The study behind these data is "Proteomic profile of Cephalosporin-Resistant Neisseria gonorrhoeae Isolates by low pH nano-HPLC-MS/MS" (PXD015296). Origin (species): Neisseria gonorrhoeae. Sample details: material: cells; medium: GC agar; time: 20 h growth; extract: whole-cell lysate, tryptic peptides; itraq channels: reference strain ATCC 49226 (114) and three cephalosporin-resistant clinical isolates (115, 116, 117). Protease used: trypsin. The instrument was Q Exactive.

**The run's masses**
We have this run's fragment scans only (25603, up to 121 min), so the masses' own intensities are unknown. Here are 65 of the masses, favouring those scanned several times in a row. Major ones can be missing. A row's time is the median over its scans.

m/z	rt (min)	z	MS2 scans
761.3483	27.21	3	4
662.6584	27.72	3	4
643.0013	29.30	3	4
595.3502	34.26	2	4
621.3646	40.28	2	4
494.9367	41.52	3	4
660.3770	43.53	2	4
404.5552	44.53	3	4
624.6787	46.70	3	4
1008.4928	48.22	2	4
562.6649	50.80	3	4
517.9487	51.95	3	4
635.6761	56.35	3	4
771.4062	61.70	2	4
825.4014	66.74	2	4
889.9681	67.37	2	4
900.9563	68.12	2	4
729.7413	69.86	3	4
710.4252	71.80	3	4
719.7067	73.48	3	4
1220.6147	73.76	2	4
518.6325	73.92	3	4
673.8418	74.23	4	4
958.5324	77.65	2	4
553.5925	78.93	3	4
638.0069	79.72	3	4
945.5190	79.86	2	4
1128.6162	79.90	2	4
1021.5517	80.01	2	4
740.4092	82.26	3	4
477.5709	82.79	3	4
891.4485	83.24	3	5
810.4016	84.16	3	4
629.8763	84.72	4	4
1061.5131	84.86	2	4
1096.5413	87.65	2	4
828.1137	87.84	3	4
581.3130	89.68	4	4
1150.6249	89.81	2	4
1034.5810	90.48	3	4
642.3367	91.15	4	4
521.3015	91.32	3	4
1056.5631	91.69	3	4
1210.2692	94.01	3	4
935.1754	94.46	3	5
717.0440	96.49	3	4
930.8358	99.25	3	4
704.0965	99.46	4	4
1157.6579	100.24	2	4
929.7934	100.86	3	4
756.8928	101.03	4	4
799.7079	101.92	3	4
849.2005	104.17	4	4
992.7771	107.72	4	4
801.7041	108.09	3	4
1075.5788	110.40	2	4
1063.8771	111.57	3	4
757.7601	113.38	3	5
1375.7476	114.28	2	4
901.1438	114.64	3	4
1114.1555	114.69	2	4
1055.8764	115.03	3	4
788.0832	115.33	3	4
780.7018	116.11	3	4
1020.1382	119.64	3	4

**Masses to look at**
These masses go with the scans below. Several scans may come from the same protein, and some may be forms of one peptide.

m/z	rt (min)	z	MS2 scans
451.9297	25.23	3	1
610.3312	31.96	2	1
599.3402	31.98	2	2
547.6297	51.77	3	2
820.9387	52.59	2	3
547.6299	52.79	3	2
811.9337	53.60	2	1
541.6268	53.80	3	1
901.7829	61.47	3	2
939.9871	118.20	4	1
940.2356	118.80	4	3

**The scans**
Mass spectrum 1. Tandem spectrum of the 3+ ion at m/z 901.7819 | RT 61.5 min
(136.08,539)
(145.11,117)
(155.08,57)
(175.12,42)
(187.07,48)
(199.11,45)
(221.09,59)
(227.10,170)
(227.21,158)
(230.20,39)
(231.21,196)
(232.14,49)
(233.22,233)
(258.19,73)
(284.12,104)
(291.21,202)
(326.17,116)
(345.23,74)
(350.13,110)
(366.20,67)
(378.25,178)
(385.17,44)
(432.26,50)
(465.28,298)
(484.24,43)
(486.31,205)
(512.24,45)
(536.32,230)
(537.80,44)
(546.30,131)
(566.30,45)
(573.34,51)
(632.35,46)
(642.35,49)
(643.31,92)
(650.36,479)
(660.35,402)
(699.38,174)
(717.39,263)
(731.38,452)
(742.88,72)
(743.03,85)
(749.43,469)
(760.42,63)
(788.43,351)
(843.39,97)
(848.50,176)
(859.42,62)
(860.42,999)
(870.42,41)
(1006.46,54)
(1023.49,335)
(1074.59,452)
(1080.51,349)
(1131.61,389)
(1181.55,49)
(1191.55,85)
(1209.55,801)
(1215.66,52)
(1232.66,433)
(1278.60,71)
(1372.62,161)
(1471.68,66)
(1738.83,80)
Hits:
* [iTRAQ4plex]-SISNNAEYGEYVTGPEVVNASSK[iTRAQ4plex] (0.99)
Matched peaks:
291.21 y1
378.25 y2
465.28 y3
536.32 y4
650.36 y5
749.43 y6
848.50 y7
1074.59 y9
537.80 y9 2+
1131.61 y10
1232.66 y11
232.14 b1
345.23 b2
432.26 b3
546.30 b4
660.35 b5
731.38 b6
860.42 b7
1023.49 b8
1080.51 b9
1209.55 b10
1372.62 b11
1471.68 b12
632.35 y5-H2O
843.39 b7-NH3
1006.46 b8-NH3
1191.55 b10-H2O
1181.55 a10
155.08 int(GP)
187.07 int(GE)
199.11 int(PE-CO)
221.09 int(YG)
227.10 int(PE)
284.12 int(GPE)
326.17 int(PEV)
350.13 int(EYG)
385.17 int(TGPE)
136.08 Imm-Y
145.11 intact tag

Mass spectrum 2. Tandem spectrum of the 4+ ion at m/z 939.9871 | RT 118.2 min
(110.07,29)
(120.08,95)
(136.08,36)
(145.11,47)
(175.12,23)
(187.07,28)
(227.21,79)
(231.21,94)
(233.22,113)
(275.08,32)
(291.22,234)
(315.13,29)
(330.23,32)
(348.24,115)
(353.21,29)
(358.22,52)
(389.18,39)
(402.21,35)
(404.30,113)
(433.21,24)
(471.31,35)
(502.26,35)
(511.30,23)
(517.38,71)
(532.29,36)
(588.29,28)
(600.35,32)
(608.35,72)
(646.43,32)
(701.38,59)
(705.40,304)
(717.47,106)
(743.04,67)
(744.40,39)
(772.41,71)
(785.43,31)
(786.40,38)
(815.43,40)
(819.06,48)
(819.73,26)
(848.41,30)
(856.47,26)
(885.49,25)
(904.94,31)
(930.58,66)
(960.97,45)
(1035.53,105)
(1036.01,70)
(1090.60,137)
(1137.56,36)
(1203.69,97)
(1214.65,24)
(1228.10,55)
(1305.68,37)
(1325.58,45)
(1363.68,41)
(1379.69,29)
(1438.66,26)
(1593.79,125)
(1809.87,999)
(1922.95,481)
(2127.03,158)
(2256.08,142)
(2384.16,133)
Hits:
* [iTRAQ4plex]-GGVIETTFREETETDLFGEQAVLC[Carbamidomethyl]GGVAELIK[iTRAQ4plex] (0.99)
Matched peaks:
291.22 y1
404.30 y2
517.38 y3
646.43 y4
717.47 y5
930.58 y8
1090.60 y9
1203.69 y10
358.22 b3
471.31 b4
600.35 b5
1363.68 b11
1593.79 b13
1809.87 b15
1922.95 b16
2127.03 b18
2256.08 b19
2384.16 b20
1228.10 b21 2+
330.23 a3
187.07 int(GE)
275.08 int(C[Carbamidomethyl]GG)
315.13 int(GEQ)
433.21 int(DLFG)
120.08 Imm-F
145.11 intact tag

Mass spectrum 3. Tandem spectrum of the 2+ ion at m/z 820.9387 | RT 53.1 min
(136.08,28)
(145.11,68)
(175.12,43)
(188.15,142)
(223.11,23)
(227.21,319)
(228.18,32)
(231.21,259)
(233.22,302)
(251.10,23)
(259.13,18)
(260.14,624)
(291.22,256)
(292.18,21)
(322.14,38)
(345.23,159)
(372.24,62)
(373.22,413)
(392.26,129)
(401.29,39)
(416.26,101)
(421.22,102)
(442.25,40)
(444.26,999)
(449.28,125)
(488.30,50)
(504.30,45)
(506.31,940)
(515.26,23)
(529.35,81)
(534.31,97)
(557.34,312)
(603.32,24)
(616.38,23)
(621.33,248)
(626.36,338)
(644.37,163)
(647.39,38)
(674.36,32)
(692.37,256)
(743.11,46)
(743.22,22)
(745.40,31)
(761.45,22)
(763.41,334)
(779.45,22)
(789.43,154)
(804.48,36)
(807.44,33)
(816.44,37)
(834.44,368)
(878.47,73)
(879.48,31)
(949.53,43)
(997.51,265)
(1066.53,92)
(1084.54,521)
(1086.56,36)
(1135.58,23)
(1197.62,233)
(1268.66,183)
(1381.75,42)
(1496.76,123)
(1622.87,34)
Hits:
* [iTRAQ4plex]-DIALSYAAAN[Deamidated]GGTK[iTRAQ4plex] (0.99)
Matched peaks:
291.22 y1
392.26 y2
449.28 y3
506.31 y4
621.33 y5
692.37 y6
763.41 y7
834.44 y8
997.51 y9
1084.54 y10
1197.62 y11
1268.66 y12
1381.75 y13
260.14 b1
373.22 b2
444.26 b3
557.34 b4
644.37 b5
807.44 b6
878.47 b7
1135.58 b10
488.30 y4-H2O
603.32 y5-H2O
674.36 y6-H2O
745.40 y7-H2O
816.44 y8-H2O
1066.53 y10-H2O
626.36 b5-H2O
789.43 b6-H2O
345.23 a2
416.26 a3
529.35 a4
616.38 a5
223.11 int(SY-CO)
251.10 int(SY)
322.14 int(SYA)
136.08 Imm-Y
145.11 intact tag

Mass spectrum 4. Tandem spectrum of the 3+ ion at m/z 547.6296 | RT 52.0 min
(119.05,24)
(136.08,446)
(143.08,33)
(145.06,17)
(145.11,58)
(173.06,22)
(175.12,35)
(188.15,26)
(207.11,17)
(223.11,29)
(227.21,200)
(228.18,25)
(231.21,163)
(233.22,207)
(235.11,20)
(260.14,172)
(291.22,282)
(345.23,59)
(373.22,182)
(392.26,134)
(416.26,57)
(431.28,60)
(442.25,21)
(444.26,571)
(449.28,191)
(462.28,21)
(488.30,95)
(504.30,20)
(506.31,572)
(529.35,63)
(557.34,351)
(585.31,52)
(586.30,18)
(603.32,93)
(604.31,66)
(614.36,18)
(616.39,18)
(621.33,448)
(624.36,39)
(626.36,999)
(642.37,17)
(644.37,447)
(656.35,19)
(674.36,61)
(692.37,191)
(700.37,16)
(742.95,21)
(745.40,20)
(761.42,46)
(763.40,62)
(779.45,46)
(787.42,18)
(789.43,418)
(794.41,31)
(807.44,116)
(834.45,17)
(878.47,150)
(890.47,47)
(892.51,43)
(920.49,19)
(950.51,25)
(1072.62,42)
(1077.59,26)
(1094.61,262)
Same neutral mass as scan 3, at another charge. The peaks in common include scan 3's y1, y2, y3, y4, y5, y6, y7 and y8.
Hits:
* [iTRAQ4plex]-DIALSYAAAN[Deamidated]GGTK[iTRAQ4plex] (0.99)
Matched peaks:
291.22 y1
392.26 y2
449.28 y3
506.31 y4
621.33 y5
692.37 y6
763.40 y7
834.45 y8
260.14 b1
373.22 b2
444.26 b3
557.34 b4
644.37 b5
807.44 b6
878.47 b7
431.28 y3-H2O
488.30 y4-H2O
603.32 y5-H2O
604.31 y5-NH3
674.36 y6-H2O
745.40 y7-H2O
626.36 b5-H2O
789.43 b6-H2O
345.23 a2
416.26 a3
529.35 a4
779.45 a6
143.08 int(AA)
145.06 int(N[Deamidated]G-CO)
173.06 int(N[Deamidated]G)
207.11 int(YA-CO)
235.11 int(YA)
136.08 Imm-Y
145.11 intact tag

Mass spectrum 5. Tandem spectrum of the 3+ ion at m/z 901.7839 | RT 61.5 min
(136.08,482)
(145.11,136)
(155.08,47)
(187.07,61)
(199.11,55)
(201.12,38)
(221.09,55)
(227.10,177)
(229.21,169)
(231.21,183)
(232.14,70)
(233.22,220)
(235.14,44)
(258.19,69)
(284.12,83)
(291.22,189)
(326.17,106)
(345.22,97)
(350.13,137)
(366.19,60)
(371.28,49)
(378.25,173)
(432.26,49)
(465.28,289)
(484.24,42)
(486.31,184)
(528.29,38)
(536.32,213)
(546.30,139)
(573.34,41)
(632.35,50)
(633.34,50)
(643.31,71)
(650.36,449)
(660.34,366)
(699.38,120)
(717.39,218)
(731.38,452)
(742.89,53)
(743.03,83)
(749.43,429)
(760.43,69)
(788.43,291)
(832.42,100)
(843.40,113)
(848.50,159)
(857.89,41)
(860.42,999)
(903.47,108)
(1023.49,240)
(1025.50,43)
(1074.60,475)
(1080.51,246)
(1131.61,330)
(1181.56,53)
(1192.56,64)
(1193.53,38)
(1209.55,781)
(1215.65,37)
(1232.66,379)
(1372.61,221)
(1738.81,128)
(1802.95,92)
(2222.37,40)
Same precursor as scan 1 and at about the same time. Shared peaks include that scan's y3, y4, y5, y6, y7, y9, y10 and y11.
Hits:
* [iTRAQ4plex]-SISNNAEYGEYVTGPEVVNASSK[iTRAQ4plex] (0.99)
Matched peaks:
291.22 y1
378.25 y2
465.28 y3
536.32 y4
650.36 y5
749.43 y6
848.50 y7
1074.60 y9
1131.61 y10
1232.66 y11
232.14 b1
345.22 b2
432.26 b3
546.30 b4
660.34 b5
731.38 b6
860.42 b7
1023.49 b8
1080.51 b9
1209.55 b10
1372.61 b11
632.35 y5-H2O
832.42 y15-NH3 2+
528.29 b4-H2O
643.31 b5-NH3
843.40 b7-NH3
1181.56 a10
155.08 int(GP)
187.07 int(GE)
199.11 int(PE-CO)
201.12 int(IS)
221.09 int(YG)
227.10 int(PE)
284.12 int(GPE)
326.17 int(PEV)
350.13 int(EYG)
136.08 Imm-Y
145.11 intact tag

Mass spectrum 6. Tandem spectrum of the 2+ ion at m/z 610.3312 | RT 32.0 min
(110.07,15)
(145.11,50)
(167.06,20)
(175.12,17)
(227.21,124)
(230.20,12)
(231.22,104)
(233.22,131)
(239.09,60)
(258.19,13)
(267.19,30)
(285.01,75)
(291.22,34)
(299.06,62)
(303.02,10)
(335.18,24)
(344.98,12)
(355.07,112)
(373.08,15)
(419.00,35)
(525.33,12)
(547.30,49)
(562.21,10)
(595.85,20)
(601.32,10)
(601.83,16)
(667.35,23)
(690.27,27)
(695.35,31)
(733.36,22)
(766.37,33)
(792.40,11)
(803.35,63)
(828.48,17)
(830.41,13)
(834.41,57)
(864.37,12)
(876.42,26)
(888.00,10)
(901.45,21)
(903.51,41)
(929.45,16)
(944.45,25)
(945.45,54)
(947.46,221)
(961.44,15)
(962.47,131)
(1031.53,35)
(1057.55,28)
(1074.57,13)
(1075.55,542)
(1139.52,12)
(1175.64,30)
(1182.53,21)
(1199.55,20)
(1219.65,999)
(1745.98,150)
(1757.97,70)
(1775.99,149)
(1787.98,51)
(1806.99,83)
Hits:
* [iTRAQ4plex]-IQTGEYAK[iTRAQ4plex] + a sodium ion in place of a proton (+21.982 Da) (site open) (0.40)
Matched peaks:
291.22 y1
733.36 y5
834.41 y6
962.47 y7
258.19 b1
695.35 b5
929.45 b7
944.45 y7-H2O
945.45 y7-NH3
230.20 a1
667.35 a5
901.45 a7
601.32 parent-H2O 2+
1219.65 parent
145.11 intact tag

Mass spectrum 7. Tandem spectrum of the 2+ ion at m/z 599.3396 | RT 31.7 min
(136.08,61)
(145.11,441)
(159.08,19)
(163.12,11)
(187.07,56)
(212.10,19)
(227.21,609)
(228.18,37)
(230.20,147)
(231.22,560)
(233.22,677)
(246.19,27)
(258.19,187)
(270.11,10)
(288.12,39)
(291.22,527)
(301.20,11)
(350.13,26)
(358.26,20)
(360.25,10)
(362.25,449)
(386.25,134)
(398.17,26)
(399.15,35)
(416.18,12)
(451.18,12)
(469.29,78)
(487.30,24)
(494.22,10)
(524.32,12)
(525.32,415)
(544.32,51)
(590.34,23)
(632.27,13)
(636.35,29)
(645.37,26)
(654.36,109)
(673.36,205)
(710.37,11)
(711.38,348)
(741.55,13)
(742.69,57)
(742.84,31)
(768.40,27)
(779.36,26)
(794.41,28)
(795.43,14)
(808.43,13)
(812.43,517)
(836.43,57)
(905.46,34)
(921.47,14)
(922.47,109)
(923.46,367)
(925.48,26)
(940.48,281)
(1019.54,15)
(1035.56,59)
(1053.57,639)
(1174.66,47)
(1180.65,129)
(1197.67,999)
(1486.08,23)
Hits:
* [iTRAQ4plex]-IQTGEYAK[iTRAQ4plex] (0.99)
Matched peaks:
291.22 y1
362.25 y2
525.32 y3
654.36 y4
711.38 y5
812.43 y6
940.48 y7
258.19 b1
386.25 b2
487.30 b3
544.32 b4
673.36 b5
836.43 b6
636.35 y4-H2O
794.41 y6-H2O
922.47 y7-H2O
923.46 y7-NH3
469.29 b3-H2O
230.20 a1
358.26 a2
645.37 a5
808.43 a6
590.34 parent-H2O 2+
1197.67 parent
159.08 int(TG)
187.07 int(GE)
270.11 int(TGE-H2O)
288.12 int(TGE)
350.13 int(GEY)
416.18 int(QTGE)
451.18 int(TGEY)
136.08 Imm-Y
145.11 intact tag

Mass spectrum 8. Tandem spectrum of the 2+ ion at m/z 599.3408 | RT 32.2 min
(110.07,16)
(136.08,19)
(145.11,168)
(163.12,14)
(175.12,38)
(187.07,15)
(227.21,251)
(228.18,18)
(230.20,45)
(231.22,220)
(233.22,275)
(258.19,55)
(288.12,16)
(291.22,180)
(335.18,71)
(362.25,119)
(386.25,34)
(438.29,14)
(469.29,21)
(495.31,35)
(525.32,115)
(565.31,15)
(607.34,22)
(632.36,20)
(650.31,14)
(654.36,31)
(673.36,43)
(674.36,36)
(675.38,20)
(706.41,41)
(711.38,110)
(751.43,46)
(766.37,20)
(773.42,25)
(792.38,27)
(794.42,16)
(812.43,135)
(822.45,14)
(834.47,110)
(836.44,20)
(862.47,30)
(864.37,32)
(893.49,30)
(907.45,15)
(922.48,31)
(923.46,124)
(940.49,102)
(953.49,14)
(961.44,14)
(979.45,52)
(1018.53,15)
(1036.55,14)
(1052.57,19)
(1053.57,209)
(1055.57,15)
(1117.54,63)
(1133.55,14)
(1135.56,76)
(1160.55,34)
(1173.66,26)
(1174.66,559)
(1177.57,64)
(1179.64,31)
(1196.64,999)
The same precursor as scan 7. Shared peaks include scan 7's b5, y1, y2, y3, y4, y5, y6 and y7.
Hits:
* [iTRAQ4plex]-IQTGEYAK[iTRAQ4plex] (0.99)
Matched peaks:
291.22 y1
362.25 y2
525.32 y3
654.36 y4
711.38 y5
812.43 y6
940.49 y7
258.19 b1
386.25 b2
673.36 b5
794.42 y6-H2O
922.48 y7-H2O
923.46 y7-NH3
469.29 b3-H2O
230.20 a1
288.12 int(TGE)
136.08 Imm-Y
145.11 intact tag

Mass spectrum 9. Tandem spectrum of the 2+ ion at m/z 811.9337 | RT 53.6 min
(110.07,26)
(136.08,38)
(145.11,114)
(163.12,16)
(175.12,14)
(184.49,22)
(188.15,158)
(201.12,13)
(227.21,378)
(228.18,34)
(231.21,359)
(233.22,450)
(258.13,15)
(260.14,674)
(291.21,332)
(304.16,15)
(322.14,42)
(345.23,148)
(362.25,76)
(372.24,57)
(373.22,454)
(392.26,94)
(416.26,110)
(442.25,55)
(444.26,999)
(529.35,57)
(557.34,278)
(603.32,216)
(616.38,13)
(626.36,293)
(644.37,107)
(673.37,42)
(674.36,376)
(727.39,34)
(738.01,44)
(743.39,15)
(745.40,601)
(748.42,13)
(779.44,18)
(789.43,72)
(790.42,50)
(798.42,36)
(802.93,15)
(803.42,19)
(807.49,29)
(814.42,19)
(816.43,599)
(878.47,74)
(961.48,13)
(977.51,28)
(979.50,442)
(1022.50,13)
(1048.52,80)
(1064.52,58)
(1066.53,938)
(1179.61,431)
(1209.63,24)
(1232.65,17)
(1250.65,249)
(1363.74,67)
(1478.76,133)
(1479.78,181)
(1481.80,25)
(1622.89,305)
Relative to scan 3, this peptide measures about 18.01 Da lighter. Shared peaks include scan 3's b1, b2, b3, b4, b5, b7, y1 and y2. Shifted by that mass: scan 3's y5 to 603.32, y6 to 674.36, y7 to 745.40, y8 to 816.43, y9 to 979.50.
Hits:
* [iTRAQ4plex]-DIALSYAAAN[Ammonia-loss]GGTK[iTRAQ4plex] (0.70)
Matched peaks:
291.21 y1
392.26 y2
603.32 y5
674.36 y6
745.40 y7
816.43 y8
979.50 y9
1066.53 y10
1179.61 y11
1250.65 y12
1363.74 y13
260.14 b1
373.22 b2
444.26 b3
557.34 b4
644.37 b5
878.47 b7
727.39 y7-H2O
798.42 y8-H2O
961.48 y9-H2O
1048.52 y10-H2O
673.37 y13-H2O 2+
626.36 b5-H2O
789.43 b6-H2O
345.23 a2
416.26 a3
529.35 a4
616.38 a5
802.93 parent-H2O 2+
803.42 parent-NH3 2+
201.12 int(LS)
322.14 int(SYA)
136.08 Imm-Y
145.11 intact tag

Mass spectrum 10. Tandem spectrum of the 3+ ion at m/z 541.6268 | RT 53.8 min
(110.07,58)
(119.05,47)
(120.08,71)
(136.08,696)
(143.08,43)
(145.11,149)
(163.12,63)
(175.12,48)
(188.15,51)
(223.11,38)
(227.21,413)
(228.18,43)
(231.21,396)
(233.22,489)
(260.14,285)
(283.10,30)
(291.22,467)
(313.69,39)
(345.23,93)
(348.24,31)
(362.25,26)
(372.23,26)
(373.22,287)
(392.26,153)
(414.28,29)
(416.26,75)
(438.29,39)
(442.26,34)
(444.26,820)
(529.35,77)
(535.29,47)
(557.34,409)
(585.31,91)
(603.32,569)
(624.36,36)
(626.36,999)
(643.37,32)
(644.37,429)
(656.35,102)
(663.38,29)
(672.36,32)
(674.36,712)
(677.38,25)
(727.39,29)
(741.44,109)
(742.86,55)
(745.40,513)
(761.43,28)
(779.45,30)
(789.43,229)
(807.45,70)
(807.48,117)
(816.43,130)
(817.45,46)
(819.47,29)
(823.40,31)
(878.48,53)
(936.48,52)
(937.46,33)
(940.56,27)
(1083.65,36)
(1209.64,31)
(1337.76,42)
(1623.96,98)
Against scan 3, this peptide measures about 18.00 Da lighter. Shared peaks include scan 3's b1, b2, b3, b4, b5, b7, y1 and y2. Moved by the same mass: scan 3's y5 to 603.32, y6 to 674.36, y7 to 745.40, y8 to 816.43.
Hits:
* [iTRAQ4plex]-DIALSYAAAN[Ammonia-loss]GGTK[iTRAQ4plex] (0.70)
Matched peaks:
291.22 y1
392.26 y2
603.32 y5
674.36 y6
745.40 y7
816.43 y8
260.14 b1
373.22 b2
444.26 b3
557.34 b4
644.37 b5
878.48 b7
585.31 y5-H2O
656.35 y6-H2O
727.39 y7-H2O
626.36 b5-H2O
789.43 b6-H2O
345.23 a2
416.26 a3
529.35 a4
143.08 int(AA)
283.10 int(AN[Ammonia-loss]GG)
136.08 Imm-Y
145.11 intact tag

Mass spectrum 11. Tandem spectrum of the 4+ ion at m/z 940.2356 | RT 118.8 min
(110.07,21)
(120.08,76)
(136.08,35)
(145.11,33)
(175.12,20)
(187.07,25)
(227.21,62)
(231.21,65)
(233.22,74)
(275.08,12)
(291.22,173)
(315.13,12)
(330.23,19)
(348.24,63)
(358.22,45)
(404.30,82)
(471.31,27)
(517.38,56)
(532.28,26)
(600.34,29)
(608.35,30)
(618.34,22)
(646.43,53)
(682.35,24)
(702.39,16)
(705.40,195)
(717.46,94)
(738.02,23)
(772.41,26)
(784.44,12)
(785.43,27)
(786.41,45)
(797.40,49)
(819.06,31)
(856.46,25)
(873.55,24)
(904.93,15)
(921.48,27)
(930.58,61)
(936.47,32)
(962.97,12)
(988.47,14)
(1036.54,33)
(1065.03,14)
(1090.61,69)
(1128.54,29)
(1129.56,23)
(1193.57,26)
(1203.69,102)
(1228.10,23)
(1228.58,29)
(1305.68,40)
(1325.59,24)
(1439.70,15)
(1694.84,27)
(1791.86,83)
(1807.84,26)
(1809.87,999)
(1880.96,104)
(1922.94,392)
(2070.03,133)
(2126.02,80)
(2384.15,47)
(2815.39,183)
Hits:
* [iTRAQ4plex]-GGVIETTFREETETDLFGEQAVLC[Carbamidomethyl]GGVAELIK[iTRAQ4plex] with an M+1 precursor (0.98)
Matched peaks:
291.22 y1
404.30 y2
517.38 y3
646.43 y4
717.46 y5
873.55 y7
930.58 y8
1090.61 y9
1203.69 y10
358.22 b3
471.31 b4
600.34 b5
682.35 b11 2+
797.40 b13 2+
1694.84 b14
1809.87 b15
1922.94 b16
2070.03 b17
1128.54 b19 2+
2384.15 b20
1228.10 b21 2+
784.44 b7-H2O
1791.86 b15-H2O
330.23 a3
187.07 int(GE)
275.08 int(C[Carbamidomethyl]GG)
315.13 int(GEQ)
120.08 Imm-F
145.11 intact tag

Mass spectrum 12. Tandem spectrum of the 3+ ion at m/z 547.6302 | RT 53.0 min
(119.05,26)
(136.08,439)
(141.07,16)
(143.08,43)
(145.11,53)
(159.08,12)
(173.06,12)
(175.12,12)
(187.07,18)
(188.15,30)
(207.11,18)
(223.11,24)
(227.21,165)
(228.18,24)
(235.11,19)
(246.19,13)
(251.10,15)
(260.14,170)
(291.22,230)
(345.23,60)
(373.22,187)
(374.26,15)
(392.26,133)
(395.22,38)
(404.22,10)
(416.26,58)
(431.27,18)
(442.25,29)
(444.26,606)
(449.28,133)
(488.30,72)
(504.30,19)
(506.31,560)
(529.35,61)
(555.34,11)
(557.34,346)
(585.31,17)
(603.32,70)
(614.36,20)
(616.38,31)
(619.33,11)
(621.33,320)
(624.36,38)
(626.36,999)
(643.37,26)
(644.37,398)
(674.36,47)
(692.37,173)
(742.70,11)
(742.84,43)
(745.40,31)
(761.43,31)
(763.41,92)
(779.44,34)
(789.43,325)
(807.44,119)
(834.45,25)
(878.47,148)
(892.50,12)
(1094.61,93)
The same precursor as scan 4. Recurring here: scan 4's y1, y2, y3, y4, y5, y6, y7 and y8.
Hits:
* [iTRAQ4plex]-DIALSYAAAN[Deamidated]GGTK[iTRAQ4plex] (0.99)
Matched peaks:
291.22 y1
392.26 y2
449.28 y3
506.31 y4
621.33 y5
692.37 y6
763.41 y7
834.45 y8
260.14 b1
373.22 b2
444.26 b3
557.34 b4
644.37 b5
807.44 b6
878.47 b7
374.26 y2-H2O
431.27 y3-H2O
488.30 y4-H2O
603.32 y5-H2O
674.36 y6-H2O
745.40 y7-H2O
626.36 b5-H2O
789.43 b6-H2O
345.23 a2
416.26 a3
529.35 a4
616.38 a5
779.44 a6
141.07 int(GT-H2O)
143.08 int(AA)
159.08 int(GT)
173.06 int(N[Deamidated]G)
187.07 int(AN[Deamidated])
207.11 int(YA-CO)
223.11 int(SY-CO)
235.11 int(YA)
251.10 int(SY)
136.08 Imm-Y
145.11 intact tag

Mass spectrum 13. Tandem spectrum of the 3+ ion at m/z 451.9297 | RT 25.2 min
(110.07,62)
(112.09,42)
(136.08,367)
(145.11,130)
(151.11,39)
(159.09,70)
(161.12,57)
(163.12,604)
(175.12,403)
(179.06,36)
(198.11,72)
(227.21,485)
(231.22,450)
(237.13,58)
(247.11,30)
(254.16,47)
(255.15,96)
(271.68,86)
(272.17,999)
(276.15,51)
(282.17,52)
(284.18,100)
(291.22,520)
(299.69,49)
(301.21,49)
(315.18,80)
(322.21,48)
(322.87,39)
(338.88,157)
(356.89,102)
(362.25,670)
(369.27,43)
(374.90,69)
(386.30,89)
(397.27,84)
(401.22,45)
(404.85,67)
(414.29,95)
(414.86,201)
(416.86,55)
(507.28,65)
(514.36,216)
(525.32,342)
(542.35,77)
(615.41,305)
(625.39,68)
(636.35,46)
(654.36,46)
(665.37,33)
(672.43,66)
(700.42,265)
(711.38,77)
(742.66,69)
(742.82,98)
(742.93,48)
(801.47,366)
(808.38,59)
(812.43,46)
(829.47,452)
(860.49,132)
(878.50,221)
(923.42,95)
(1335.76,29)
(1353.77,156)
Compared with scan 8, the neutral mass is about 156.10 Da heavier. Shared peaks include scan 8's y1, y2, y3, y4, y5 and y6. Shifted by that mass: scan 8's b1 to 414.29 (b2 here), b2 to 542.35 (b3 here), b5 to 829.47 (b6 here).
Hits:
* [iTRAQ4plex]-RIQTGEYAK[iTRAQ4plex] (0.99)
Matched peaks:
291.22 y1
362.25 y2
525.32 y3
654.36 y4
711.38 y5
812.43 y6
301.21 b1
151.11 b1 2+
414.29 b2
542.35 b3
271.68 b3 2+
322.21 b4 2+
700.42 b5
829.47 b6
636.35 y4-H2O
397.27 b2-NH3
625.39 b4-H2O
386.30 a2
514.36 a3
672.43 a5
801.47 a6
1353.77 parent
112.09 Imm-R-NH3
136.08 Imm-Y
145.11 intact tag

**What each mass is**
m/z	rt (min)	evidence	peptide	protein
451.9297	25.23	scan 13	[iTRAQ4plex]-RIQTGEYAK[iTRAQ4plex]	ilvC
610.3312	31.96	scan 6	[iTRAQ4plex]-IQTGEYAK[iTRAQ4plex] with a sodium ion in place of a proton (+21.982 Da) (unlocalised) (only a guess)	ilvC, if the peptide is right
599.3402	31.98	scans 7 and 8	[iTRAQ4plex]-IQTGEYAK[iTRAQ4plex]	ilvC
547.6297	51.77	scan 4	[iTRAQ4plex]-DIALSYAAAN[Deamidated]GGTK[iTRAQ4plex]	ilvC
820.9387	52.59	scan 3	[iTRAQ4plex]-DIALSYAAAN[Deamidated]GGTK[iTRAQ4plex]	ilvC
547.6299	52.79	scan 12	[iTRAQ4plex]-DIALSYAAAN[Deamidated]GGTK[iTRAQ4plex]	ilvC
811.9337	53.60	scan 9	[iTRAQ4plex]-DIALSYAAAN[Ammonia-loss]GGTK[iTRAQ4plex] (uncertain)	ilvC, if the peptide is right
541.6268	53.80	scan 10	[iTRAQ4plex]-DIALSYAAAN[Ammonia-loss]GGTK[iTRAQ4plex] (uncertain)	ilvC, if the peptide is right
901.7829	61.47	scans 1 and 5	[iTRAQ4plex]-SISNNAEYGEYVTGPEVVNASSK[iTRAQ4plex]	ilvC
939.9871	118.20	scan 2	[iTRAQ4plex]-GGVIETTFREETETDLFGEQAVLC[Carbamidomethyl]GGVAELIK[iTRAQ4plex]	ilvC
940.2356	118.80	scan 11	[iTRAQ4plex]-GGVIETTFREETETDLFGEQAVLC[Carbamidomethyl]GGVAELIK[iTRAQ4plex] with an M+1 precursor	ilvC

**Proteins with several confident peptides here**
- Scans 1, 2, 3, 4, 5, 7, 8, 11, 12 and 13: 5 peptides of Ketol-acid reductoisomerase (NADP(+)) (ilvC, Q5F7E5). These scans cover residues 161-206, 248-270 and 279-287 of its 337 residues. Scans 6, 9 and 10 may belong here too.